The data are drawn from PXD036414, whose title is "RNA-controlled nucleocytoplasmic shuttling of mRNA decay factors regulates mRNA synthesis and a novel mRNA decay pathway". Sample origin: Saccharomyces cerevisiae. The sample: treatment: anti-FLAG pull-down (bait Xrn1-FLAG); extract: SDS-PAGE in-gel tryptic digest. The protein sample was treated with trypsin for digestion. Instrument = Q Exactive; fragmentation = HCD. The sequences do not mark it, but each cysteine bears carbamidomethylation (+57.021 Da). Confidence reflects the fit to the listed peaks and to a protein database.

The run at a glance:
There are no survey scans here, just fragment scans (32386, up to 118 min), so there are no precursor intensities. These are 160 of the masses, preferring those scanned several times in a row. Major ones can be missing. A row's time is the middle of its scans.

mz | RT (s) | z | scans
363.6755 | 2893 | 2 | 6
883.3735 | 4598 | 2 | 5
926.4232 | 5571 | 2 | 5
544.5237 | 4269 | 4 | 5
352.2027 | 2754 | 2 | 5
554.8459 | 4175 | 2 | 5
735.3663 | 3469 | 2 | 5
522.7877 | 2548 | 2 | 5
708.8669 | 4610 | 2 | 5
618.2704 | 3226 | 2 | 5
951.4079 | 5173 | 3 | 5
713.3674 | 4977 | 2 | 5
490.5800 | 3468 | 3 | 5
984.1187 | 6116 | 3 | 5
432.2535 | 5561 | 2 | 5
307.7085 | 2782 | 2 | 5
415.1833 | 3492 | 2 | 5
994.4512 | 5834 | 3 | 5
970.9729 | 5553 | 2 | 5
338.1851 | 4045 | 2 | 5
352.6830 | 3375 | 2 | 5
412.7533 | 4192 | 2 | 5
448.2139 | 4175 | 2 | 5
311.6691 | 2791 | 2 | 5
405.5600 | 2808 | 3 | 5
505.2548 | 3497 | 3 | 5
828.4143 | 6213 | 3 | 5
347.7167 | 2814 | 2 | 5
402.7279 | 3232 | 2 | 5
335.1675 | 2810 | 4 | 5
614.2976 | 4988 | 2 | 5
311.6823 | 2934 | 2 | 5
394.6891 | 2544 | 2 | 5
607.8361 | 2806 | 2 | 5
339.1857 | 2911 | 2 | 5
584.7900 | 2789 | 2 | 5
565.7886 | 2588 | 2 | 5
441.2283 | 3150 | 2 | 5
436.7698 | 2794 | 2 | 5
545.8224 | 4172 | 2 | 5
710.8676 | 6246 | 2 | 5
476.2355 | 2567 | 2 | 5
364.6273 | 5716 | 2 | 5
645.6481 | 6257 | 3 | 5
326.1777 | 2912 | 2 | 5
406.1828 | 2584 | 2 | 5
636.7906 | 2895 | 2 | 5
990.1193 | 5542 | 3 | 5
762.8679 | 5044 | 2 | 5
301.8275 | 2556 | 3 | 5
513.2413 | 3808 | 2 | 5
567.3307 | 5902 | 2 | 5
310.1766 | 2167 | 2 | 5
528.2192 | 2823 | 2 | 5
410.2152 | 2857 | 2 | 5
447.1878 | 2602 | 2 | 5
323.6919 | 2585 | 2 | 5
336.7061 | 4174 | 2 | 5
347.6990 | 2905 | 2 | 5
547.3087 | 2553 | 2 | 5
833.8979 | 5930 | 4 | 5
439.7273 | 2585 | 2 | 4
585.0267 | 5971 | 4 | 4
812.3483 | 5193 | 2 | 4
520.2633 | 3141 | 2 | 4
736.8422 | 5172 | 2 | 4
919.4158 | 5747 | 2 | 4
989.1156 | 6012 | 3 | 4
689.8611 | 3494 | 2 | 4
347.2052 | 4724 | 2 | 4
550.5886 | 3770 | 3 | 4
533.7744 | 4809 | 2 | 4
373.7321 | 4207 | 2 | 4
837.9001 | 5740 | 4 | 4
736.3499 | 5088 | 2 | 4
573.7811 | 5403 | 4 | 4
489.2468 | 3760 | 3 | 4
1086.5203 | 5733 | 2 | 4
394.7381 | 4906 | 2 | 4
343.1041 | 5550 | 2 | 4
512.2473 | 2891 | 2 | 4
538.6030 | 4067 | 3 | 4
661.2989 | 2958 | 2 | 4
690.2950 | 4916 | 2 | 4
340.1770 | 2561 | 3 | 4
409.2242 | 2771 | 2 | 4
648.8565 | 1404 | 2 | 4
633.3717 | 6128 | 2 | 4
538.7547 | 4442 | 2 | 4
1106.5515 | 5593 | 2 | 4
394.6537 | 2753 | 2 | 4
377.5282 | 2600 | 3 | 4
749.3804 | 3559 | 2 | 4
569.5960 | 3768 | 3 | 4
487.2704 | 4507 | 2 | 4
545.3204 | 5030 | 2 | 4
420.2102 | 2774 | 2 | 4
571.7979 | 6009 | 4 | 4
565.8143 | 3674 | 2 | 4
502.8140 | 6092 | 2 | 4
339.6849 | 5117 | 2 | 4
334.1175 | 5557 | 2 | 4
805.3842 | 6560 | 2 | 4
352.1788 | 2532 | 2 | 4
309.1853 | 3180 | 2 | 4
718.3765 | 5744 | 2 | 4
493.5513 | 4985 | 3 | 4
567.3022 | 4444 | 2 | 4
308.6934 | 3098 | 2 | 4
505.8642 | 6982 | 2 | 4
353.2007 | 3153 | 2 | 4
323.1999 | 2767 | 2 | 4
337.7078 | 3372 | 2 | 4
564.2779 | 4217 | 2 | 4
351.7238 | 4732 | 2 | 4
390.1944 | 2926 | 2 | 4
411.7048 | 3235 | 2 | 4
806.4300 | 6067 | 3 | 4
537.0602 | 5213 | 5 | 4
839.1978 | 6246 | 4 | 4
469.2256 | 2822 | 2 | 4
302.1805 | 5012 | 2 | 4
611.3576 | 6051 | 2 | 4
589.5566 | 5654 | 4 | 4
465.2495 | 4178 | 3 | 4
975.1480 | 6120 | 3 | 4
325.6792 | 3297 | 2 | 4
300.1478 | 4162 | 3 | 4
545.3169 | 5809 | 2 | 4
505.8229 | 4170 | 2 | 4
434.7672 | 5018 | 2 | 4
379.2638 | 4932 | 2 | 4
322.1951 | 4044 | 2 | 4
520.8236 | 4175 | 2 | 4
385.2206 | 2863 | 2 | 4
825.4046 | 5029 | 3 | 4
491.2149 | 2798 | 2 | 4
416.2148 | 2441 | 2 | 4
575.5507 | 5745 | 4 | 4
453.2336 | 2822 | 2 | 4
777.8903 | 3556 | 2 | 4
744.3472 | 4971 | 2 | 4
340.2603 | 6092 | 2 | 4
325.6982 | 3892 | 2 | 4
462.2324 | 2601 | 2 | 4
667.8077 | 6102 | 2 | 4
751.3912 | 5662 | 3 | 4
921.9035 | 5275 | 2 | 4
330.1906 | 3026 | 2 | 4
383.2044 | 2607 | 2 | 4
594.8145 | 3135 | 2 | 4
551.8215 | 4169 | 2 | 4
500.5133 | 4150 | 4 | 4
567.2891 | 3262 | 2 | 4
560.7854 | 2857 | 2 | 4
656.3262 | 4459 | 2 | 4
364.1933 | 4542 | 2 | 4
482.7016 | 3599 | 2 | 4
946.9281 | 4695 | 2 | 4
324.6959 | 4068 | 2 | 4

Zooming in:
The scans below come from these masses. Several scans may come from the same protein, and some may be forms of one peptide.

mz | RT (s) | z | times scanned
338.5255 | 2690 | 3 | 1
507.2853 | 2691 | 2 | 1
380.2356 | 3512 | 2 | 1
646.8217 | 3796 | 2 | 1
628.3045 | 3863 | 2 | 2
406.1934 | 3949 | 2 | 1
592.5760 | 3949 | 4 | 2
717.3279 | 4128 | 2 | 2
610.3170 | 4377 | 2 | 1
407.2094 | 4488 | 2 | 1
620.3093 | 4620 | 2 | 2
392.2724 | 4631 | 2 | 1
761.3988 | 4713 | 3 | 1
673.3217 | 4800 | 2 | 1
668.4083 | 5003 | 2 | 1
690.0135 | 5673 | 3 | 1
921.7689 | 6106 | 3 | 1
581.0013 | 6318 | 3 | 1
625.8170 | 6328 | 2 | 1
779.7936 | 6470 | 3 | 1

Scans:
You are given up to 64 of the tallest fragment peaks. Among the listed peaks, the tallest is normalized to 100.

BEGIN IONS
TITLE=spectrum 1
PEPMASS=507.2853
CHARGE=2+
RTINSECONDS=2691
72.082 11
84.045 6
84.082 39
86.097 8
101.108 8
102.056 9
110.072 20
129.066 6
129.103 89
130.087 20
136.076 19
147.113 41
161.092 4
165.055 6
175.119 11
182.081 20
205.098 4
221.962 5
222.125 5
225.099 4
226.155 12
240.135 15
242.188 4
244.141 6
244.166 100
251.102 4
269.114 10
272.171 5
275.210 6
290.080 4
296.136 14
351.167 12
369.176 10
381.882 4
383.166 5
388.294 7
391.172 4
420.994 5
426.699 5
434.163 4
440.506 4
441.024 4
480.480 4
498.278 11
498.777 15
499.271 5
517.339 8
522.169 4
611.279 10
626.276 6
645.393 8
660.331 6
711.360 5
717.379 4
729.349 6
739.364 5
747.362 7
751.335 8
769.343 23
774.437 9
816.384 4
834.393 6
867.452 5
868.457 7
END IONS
Peaks accounted for:
a1+: 84.045
imm K-NH3: 84.082
imm L/I: 86.097
imm K: 101.108
imm E: 102.056
y1-H2O+: 129.103
y1-NH3+: 130.087
y1+: 147.113
b2-H2O+: 222.125
b2+: 240.135
y2+: 275.210
b3-H2O+: 351.167
b3+: 369.176
y3+: 388.294
p-H2O++: 498.278
p-NH3++: 498.777
y4+: 517.339
b5+: 626.276
y5+: 645.393
b6+: 739.364
y6+: 774.437
b7+: 867.452
Leading candidate: [-17.0265]-QKEQELKK (prob. 99%)

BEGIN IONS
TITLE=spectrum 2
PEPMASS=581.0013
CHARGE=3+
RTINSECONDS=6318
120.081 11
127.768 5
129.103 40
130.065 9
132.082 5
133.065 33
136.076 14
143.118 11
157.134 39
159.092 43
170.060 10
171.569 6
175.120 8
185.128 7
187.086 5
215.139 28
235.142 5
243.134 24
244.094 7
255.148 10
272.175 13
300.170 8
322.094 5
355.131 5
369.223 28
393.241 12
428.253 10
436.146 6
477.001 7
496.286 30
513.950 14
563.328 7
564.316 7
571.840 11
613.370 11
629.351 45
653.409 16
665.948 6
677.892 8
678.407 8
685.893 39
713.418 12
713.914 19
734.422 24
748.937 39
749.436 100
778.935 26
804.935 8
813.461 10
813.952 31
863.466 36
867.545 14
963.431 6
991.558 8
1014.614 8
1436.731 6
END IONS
Peaks accounted for:
imm F: 120.081
a2+: 157.134
imm W: 159.092
y1+: 175.120
b2+: 185.128
y2-NH3+: 255.148
y2+: 272.175
y3+: 369.223
y10-NH3++: 563.328
y10++: 571.840
y11++: 629.351
y6+: 653.409
b12-H2O++: 677.892
y12++: 685.893
y13++: 778.935
y8+: 867.545
y9+: 1014.614
Leading candidate: AIWLDQFTLGVKPPR (prob. 99%)

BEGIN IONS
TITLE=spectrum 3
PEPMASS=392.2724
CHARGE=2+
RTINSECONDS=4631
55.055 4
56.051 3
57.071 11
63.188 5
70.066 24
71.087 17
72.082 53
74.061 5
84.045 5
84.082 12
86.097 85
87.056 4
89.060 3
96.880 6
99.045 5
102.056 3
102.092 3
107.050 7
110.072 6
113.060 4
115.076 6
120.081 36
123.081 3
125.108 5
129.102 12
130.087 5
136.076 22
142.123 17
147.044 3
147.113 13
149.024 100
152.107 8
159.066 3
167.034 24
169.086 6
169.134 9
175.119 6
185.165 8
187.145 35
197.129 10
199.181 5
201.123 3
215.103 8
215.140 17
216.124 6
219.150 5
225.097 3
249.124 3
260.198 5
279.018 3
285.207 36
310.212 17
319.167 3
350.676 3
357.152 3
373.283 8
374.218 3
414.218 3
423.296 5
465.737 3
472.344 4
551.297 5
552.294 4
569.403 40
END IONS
Peaks accounted for:
imm P: 70.066
imm V: 72.082
imm T: 74.061
imm K-NH3: 84.082
imm L/I: 86.097
y1-H2O+: 129.102
y1-NH3+: 130.087
y1+: 147.113
a2+: 187.145
b2-H2O+: 197.129
b2+: 215.140
y2+: 260.198
y5++: 285.207
int PVL: 310.212
y3+: 373.283
int PVLI: 423.296
y4+: 472.344
y5+: 569.403
Leading candidate: LTPVLIK (prob. 98%)

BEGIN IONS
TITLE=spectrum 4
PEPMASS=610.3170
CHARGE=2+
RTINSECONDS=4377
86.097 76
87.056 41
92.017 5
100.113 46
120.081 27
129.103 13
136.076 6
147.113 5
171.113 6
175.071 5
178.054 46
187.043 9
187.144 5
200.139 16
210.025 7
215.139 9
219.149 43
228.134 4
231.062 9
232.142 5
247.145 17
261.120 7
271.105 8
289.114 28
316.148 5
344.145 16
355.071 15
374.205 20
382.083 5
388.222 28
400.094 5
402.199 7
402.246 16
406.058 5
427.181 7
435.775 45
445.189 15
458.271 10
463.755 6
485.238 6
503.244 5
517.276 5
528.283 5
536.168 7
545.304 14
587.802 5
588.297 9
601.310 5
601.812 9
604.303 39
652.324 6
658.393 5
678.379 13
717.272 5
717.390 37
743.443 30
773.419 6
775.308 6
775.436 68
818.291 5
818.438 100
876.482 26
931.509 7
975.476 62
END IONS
Peaks accounted for:
imm L/I: 86.097
y1-H2O+: 129.103
imm Y: 136.076
y1+: 147.113
b2+: 231.062
a3+: 316.148
b3+: 344.145
y7++: 388.222
b4-H2O+: 427.181
b4+: 445.189
int PPAVY: 528.283
p-H2O++: 601.310
y6+: 678.379
y7+: 775.436
y8+: 876.482
Leading candidate: DDITPPAVYTK (prob. 99%)

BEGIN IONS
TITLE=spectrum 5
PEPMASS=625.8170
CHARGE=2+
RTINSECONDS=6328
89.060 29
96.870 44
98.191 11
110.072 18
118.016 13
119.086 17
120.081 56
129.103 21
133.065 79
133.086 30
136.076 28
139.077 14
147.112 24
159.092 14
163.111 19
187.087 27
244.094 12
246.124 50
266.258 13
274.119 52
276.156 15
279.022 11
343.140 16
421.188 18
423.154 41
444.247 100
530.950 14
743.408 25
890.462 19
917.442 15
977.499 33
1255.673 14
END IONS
Peaks accounted for:
imm F: 120.081
y1-H2O+: 129.103
y1+: 147.112
imm W: 159.092
a2+: 246.124
b2+: 274.119
y2+: 276.156
b3-H2O+: 343.140
int WSF: 421.188
y4+: 444.247
y6+: 743.408
y8+: 977.499
Leading candidate: SWSFWIPAEK (prob. 99%)

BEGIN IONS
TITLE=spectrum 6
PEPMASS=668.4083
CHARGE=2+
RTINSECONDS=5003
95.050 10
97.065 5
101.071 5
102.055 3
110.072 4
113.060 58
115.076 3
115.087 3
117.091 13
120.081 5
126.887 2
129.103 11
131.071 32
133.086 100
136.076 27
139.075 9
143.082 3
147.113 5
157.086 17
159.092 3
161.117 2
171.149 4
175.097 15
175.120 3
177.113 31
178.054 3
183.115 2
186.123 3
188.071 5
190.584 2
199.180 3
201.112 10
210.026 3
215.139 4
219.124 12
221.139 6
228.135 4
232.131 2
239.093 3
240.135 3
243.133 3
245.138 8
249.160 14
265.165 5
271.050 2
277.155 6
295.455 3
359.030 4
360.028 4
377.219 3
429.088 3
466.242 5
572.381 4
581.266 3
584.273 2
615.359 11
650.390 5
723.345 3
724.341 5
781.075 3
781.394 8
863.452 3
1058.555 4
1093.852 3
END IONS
Peaks accounted for: nothing assigned
Leading candidate: no peptide assigned

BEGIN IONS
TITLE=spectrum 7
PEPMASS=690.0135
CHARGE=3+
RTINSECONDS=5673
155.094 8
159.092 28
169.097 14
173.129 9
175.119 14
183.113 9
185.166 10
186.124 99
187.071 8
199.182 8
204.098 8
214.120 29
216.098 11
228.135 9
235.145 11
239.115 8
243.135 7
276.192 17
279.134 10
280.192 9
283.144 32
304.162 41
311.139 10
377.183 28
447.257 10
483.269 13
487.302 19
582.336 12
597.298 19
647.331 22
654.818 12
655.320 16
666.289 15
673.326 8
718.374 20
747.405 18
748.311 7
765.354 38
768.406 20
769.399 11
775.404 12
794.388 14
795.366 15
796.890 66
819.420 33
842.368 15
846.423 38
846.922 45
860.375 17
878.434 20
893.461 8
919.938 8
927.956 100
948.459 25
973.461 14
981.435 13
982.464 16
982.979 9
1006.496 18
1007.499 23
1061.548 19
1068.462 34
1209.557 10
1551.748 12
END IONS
Peaks accounted for:
y1+: 175.119
a2+: 186.124
b2+: 214.120
y2+: 304.162
b3+: 377.183
y10++: 597.298
y11++: 654.818
y11++ 13C: 655.320
y6+: 775.404
y14++: 796.890
y15++: 846.423
y15++ 13C: 846.922
y16++: 927.956
Leading candidate: NVYVGNIDFVGDSLRDER (prob. 90%)

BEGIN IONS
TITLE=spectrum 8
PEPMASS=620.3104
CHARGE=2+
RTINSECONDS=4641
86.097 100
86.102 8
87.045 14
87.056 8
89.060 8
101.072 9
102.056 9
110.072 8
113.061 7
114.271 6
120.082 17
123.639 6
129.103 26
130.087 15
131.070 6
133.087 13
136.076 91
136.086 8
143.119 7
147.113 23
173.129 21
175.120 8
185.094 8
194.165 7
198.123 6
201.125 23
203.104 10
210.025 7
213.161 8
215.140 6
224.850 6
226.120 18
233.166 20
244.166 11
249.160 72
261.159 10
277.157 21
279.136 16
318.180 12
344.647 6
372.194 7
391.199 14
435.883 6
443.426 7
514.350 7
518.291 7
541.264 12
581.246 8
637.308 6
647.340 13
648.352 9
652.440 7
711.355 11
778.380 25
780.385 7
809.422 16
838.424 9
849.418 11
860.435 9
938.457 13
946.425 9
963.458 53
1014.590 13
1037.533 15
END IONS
Peaks accounted for:
imm L/I: 86.097
imm N: 87.056
imm E: 102.056
y1-H2O+: 129.103
y1-NH3+: 130.087
imm Y: 136.076
y1+: 147.113
int SI-CO: 173.129
int SI: 201.125
a2+: 249.160
y2+: 261.159
b2+: 277.157
y3+: 318.180
b3+: 391.199
y5+: 518.291
y6+: 647.340
y7+: 778.380
y8+: 849.418
y9-NH3+: 946.425
y9+: 963.458
Leading candidate: YLNAMESIGNK (prob. 99%)

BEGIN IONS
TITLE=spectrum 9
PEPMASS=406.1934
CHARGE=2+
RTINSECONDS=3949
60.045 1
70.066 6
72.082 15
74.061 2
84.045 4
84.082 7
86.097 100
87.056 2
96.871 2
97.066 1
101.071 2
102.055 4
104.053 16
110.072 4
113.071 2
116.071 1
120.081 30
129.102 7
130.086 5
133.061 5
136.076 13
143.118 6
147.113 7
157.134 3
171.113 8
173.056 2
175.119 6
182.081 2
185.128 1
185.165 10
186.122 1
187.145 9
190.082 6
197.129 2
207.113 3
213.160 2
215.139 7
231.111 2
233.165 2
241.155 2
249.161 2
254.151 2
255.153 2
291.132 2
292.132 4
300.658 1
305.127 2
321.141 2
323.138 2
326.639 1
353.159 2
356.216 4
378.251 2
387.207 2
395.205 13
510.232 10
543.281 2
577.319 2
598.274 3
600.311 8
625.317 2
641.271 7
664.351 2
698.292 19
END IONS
Peaks accounted for:
imm L/I: 86.097
imm M: 104.053
imm Y: 136.076
a2+: 143.118
b2+: 171.113
int GD: 173.056
y1+: 175.119
y5++: 321.141
y3+: 395.205
y5+: 641.271
y6+: 698.292
Leading candidate: LGDMYGR (prob. 80%)

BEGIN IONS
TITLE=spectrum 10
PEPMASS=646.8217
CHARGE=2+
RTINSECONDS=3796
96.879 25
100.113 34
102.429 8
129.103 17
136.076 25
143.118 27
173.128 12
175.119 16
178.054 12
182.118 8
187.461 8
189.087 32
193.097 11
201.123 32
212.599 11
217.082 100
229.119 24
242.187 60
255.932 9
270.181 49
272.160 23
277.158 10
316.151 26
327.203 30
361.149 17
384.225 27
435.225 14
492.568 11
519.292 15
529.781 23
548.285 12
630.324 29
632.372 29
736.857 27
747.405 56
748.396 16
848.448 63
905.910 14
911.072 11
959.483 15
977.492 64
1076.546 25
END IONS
Peaks accounted for:
int SI-CO: 173.128
y1+: 175.119
a2+: 189.087
int SI: 201.123
b2+: 217.082
int EV: 229.119
b3+: 316.151
y10-H2O++: 529.781
y6+: 632.372
y7+: 747.405
y8+: 848.448
y9-H2O+: 959.483
y9+: 977.492
Leading candidate: SEVETN[+0.9840]GTSIVR (prob. 99%)

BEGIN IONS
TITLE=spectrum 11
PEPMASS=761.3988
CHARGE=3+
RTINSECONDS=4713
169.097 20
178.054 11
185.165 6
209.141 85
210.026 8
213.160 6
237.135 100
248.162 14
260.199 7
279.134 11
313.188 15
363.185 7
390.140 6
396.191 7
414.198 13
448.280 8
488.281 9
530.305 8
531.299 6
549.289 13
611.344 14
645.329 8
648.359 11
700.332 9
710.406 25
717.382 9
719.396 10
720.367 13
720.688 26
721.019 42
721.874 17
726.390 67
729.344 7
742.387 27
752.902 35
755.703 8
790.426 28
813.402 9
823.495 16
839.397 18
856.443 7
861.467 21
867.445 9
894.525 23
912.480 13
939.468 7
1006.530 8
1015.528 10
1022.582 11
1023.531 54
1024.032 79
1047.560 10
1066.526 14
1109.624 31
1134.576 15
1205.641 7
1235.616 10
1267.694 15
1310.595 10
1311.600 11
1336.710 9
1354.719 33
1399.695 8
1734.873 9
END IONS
Peaks accounted for:
a2+: 209.141
b2+: 237.135
y2+: 248.162
int PSK: 313.188
y3+: 363.185
b5-H2O+: 531.299
y5+: 549.289
y6+: 648.359
y7+: 719.396
y8+: 790.426
y9+: 861.467
b17++: 867.445
y20++: 1023.531
y20++ 13C: 1024.032
b10+: 1047.560
y11+: 1134.576
b12+: 1235.616
Leading candidate: HVPSKPVSNTTSWAAAVSVDTK (prob. 99%)

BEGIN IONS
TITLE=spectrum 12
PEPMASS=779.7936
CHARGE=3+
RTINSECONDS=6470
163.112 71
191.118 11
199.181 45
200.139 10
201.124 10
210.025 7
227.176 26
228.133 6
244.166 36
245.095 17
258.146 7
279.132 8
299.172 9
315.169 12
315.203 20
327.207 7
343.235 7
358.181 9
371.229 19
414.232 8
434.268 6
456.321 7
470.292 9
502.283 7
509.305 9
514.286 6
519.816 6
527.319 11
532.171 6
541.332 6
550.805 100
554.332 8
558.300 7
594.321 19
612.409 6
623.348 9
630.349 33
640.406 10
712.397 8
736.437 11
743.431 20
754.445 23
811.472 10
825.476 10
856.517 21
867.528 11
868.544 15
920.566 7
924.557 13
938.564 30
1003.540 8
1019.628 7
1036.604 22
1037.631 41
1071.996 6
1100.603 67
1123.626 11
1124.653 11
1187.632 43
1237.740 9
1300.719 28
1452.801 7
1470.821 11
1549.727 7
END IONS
Peaks accounted for:
a2+: 199.181
int IS: 201.124
b2+: 227.176
int GLG: 228.133
y2+: 244.166
int PM[+15.9949]: 245.095
int ISG: 258.146
int GGIA: 299.172
int SGLG: 315.169
y3+: 315.203
a4+: 343.235
int PM[+15.9949]L: 358.181
b4+: 371.229
y9++: 502.283
b6+: 541.332
y10++: 550.805
int PM[+15.9949]LIS: 558.300
y11++: 594.321
a7+: 612.409
y6+: 630.349
b7+: 640.406
b9-H2O+: 736.437
y7+: 743.431
b9+: 754.445
y8+: 856.517
b10+: 867.528
b11-H2O+: 920.566
b11+: 938.564
y9+: 1003.540
b12-H2O+: 1019.628
y10-CH4SO+: 1036.604
b12+: 1037.631
y10+: 1100.603
y11+: 1187.632
b14+: 1237.740
y12+: 1300.719
y14-H2O+: 1452.801
y14+: 1470.821
Leading candidate: IISGLGVGGIAVLSPM[+15.9949]LISEVAPK (prob. 85%)

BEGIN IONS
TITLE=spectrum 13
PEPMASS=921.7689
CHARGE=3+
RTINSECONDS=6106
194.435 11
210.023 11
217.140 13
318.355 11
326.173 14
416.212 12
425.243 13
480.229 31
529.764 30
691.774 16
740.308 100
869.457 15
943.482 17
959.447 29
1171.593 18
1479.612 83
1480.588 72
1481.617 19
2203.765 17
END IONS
Peaks accounted for:
y12++: 691.774
y13++: 740.308
b9+: 959.447
b11+: 1171.593
y13+: 1479.612
Leading candidate: NM[+15.9949]GTTLPVEVLIPPGDEGETEFCNK (prob. 60%)

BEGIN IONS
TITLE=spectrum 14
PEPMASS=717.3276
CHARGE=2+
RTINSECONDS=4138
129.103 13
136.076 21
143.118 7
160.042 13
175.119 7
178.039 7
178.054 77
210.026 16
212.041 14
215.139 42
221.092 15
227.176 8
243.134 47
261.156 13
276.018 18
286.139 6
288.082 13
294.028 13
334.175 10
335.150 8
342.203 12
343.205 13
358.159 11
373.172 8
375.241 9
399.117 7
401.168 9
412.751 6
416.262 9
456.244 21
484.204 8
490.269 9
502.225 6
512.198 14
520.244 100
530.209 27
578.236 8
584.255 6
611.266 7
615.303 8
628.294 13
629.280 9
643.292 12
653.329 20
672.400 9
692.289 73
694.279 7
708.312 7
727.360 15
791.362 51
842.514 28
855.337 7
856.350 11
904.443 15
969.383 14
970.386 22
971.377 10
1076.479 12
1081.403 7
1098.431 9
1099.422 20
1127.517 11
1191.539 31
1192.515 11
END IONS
Peaks accounted for:
y1-H2O+: 129.103
a2+: 215.139
b2+: 243.134
int GDI: 286.139
int DGD: 288.082
b3+: 358.159
int DGDI: 401.168
y4-CH4SO+: 456.244
y4-H2O+: 502.225
b5-H2O+: 512.198
y4+: 520.244
b5+: 530.209
y6-CH4SO+: 628.294
b6+: 643.292
y6+: 692.289
p-H2O++: 708.312
y7-CH4SO+: 727.360
y7+: 791.362
y8+: 904.443
y10+: 1076.479
y11-CH4SO+: 1127.517
Leading candidate: LEDGDIVGDPM[+15.9949]EK (prob. 99%)

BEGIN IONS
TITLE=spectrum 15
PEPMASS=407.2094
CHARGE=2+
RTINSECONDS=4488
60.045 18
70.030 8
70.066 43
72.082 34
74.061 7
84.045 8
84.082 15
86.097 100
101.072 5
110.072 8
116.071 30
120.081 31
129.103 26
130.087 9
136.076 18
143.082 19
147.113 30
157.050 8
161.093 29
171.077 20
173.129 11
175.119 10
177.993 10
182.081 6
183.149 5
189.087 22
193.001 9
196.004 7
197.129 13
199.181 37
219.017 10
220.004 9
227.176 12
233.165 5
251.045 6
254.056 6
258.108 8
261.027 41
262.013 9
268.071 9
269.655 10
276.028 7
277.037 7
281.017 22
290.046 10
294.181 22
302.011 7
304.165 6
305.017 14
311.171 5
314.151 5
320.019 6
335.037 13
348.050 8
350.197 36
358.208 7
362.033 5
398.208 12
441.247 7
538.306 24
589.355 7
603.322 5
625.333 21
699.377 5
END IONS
Peaks accounted for:
a1+: 60.045
imm P: 70.066
imm T: 74.061
imm K-NH3: 84.082
imm F: 120.081
y1-H2O+: 129.103
y1-NH3+: 130.087
y1+: 147.113
a2+: 161.093
b2-H2O+: 171.077
b2+: 189.087
b3-H2O+: 258.108
y4++: 269.655
y2+: 294.181
y5-H2O++: 304.165
p-H2O++: 398.208
y3+: 441.247
y4+: 538.306
y5+: 625.333
Leading candidate: STSPFFK (prob. 90%)

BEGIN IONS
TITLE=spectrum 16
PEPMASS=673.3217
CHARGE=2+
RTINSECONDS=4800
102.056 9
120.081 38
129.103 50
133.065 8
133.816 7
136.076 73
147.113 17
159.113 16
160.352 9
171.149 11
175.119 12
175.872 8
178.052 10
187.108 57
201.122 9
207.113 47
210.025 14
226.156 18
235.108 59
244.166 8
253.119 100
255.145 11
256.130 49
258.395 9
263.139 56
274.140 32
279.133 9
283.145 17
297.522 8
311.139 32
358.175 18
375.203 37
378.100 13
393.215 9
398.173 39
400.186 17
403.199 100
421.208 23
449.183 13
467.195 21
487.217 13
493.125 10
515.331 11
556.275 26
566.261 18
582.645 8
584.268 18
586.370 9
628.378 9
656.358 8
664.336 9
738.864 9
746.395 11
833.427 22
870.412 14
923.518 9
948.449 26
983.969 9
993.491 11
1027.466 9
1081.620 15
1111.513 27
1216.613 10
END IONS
Peaks accounted for:
imm Y: 136.076
y1+: 175.119
a2+: 207.113
b2+: 235.108
b3+: 398.173
y4+: 515.331
y9++: 556.275
y5+: 586.370
y6+: 746.395
y7+: 833.427
y8+: 948.449
y9+: 1111.513
Leading candidate: AYYDSCANILR (prob. 90%)

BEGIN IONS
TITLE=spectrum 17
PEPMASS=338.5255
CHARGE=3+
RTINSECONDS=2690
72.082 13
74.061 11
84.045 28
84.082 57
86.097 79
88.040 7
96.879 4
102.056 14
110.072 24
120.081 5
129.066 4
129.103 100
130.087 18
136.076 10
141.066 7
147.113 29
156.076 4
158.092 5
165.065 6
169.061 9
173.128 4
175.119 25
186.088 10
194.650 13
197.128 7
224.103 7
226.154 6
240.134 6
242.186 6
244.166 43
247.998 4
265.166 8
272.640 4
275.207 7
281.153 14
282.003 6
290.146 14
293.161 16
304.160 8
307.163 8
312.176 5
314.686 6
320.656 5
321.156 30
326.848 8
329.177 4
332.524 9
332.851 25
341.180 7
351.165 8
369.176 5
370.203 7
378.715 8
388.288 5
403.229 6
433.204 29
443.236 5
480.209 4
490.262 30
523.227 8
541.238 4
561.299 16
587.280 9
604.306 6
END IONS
The same neutral mass as scan 1, in a different charge state and at about the same time. The peaks in common include that scan's b2+, b3+, y1+, y2+ and y3+.
Peaks accounted for:
y1++: 74.061
a1+: 84.045
imm K-NH3: 84.082
imm L/I: 86.097
imm E: 102.056
y1-H2O+: 129.103
y1-NH3+: 130.087
y1+: 147.113
y3++: 194.650
b2+: 240.134
y2+: 275.207
y5-NH3++: 314.686
p-H2O+++: 332.524
p-NH3+++: 332.851
a3+: 341.180
b3-H2O+: 351.165
b3+: 369.176
y6-H2O++: 378.715
y3+: 388.288
b4-NH3+: 480.209
Leading candidate: [-17.0265]-QKEQELKK (prob. 95%)

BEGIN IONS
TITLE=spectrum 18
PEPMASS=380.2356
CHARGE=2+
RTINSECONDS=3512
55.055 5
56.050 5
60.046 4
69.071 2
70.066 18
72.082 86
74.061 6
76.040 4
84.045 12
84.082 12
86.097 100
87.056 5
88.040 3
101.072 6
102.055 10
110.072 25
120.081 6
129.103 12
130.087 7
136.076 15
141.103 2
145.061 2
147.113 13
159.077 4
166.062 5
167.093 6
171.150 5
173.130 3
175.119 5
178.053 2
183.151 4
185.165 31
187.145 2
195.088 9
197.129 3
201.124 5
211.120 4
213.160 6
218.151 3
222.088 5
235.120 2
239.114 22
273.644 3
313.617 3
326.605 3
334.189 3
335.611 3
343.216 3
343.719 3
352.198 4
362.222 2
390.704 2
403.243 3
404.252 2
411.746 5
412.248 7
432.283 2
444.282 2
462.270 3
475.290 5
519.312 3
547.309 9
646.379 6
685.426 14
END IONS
Peaks accounted for:
imm V: 72.082
imm T: 74.061
imm K-NH3: 84.082
imm L/I: 86.097
imm D: 88.040
y1-H2O+: 129.103
y1-NH3+: 130.087
y1+: 147.113
a2+: 185.165
y2-NH3+: 201.124
b2+: 213.160
y2+: 218.151
y4+: 432.283
y5+: 547.309
y6+: 646.379
Leading candidate: IVDTLAK (prob. 95%)

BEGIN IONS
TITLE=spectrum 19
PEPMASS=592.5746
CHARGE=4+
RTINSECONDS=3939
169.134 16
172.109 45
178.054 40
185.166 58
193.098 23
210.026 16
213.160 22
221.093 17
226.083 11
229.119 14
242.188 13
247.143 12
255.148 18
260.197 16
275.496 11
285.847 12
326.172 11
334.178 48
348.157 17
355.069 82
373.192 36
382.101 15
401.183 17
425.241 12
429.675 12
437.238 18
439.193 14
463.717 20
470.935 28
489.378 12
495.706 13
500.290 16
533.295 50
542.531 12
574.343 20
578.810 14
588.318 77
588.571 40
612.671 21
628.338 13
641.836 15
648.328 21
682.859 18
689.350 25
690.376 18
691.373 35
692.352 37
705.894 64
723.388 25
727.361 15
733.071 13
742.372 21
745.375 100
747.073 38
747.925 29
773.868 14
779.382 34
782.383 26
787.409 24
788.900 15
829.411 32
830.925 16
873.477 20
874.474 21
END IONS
Peaks accounted for:
int VI-CO: 185.166
int VI: 213.160
int VE: 229.119
int IK: 242.188
int PVE: 326.172
y7++: 373.192
int PVEV: 425.241
y8++: 437.238
y13+++: 470.935
y5+: 533.295
p-NH3++++: 588.318
p-NH3++++ 13C: 588.571
b6+: 628.338
b12++: 641.836
y6+: 648.328
b13-NH3++: 682.859
y19+++: 690.376
b13++: 691.373
y13++: 705.894
y20+++: 723.388
y7-H2O+: 727.361
b7+: 742.372
y7+: 745.375
y21+++: 747.073
b14++: 747.925
b8+: 829.411
y8+: 873.477
y8+ 13C: 874.474
Leading candidate: KAVEEANSKPVEVIKPN[+0.9840]GLSEK (prob. 99%)

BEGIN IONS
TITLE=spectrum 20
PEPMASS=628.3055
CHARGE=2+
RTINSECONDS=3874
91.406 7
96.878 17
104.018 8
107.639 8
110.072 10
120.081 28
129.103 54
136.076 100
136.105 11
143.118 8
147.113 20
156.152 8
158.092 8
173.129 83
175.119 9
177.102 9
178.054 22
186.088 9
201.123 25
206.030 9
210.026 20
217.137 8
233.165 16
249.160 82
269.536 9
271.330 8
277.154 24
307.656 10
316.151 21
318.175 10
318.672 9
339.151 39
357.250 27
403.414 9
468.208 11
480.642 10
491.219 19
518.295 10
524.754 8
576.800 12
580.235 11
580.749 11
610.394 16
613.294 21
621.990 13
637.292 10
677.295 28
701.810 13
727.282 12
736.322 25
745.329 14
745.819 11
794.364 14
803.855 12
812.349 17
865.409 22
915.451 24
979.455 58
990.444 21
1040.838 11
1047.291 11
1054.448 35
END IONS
Compared with scan 8, the neutral mass is about 15.99 Da heavier. The peaks in common include that scan's b2+, y1+, y3+ and y5+. Shifted by that mass: scan 8's y7+ to 794.364, y8+ to 865.409, y9+ to 979.455.
Peaks accounted for:
y1-H2O+: 129.103
imm Y: 136.076
y1+: 147.113
a2+: 249.160
b2+: 277.154
y3+: 318.175
y5+: 518.295
y7+: 794.364
y8+: 865.409
y9-CH4SO+: 915.451
y9+: 979.455
Leading candidate: YLNAM[+15.9949]ESIGNK (prob. 99%)

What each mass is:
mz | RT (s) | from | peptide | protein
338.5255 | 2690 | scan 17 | [-17.0265]-QKEQELKK | DED81
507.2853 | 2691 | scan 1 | [-17.0265]-QKEQELKK | DED81
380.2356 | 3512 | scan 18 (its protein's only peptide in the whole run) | IVDTLAK | TGL1 (rests on one peptide)
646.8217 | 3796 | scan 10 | SEVETN[+0.9840]GTSIVR | TCB2
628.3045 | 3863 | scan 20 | YLNAM[+15.9949]ESIGNK | MNN2
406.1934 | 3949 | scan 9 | LGDMYGR (uncertain) | HXT3 (or a close relative), if the peptide is right
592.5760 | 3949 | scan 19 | KAVEEANSKPVEVIKPN[+0.9840]GLSEK | SPF1
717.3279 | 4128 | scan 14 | LEDGDIVGDPM[+15.9949]EK | SPF1
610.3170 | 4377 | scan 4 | DDITPPAVYTK | MNN2
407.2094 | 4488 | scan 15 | STSPFFK | TCB2
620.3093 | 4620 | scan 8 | YLNAMESIGNK | MNN2
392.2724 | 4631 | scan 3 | LTPVLIK | NMT1
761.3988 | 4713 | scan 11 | HVPSKPVSNTTSWAAAVSVDTK | DEF1
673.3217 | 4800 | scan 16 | AYYDSCANILR | VIP1
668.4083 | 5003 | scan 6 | unknown | -
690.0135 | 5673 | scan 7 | NVYVGNIDFVGDSLRDER | MRN1
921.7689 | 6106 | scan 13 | NM[+15.9949]GTTLPVEVLIPPGDEGETEFCNK (uncertain) | MNN2, if the peptide is right
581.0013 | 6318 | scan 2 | AIWLDQFTLGVKPPR | TCB2
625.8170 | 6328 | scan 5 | SWSFWIPAEK | TAT1
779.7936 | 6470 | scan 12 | IISGLGVGGIAVLSPM[+15.9949]LISEVAPK | HXT3 (or a close relative)

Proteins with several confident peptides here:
- Scans 2, 10 and 15: 3 peptides of Tricalbin-2 (TCB2, P48231). These scans cover residues 39-50, 210-224 and 1016-1022 of its 1178 residues.
- Scans 4, 8 and 20: 2 peptides of Alpha-1,2-mannosyltransferase MNN2 (MNN2, P38069). These scans cover residues 323-333 and 448-458 of its 597 residues. Scan 13 may belong here too.
- Scans 14 and 19: 2 peptides of Endoplasmic reticulum transmembrane helix translocase (SPF1, P39986). These scans cover residues 538-550 and 908-929 of its 1215 residues.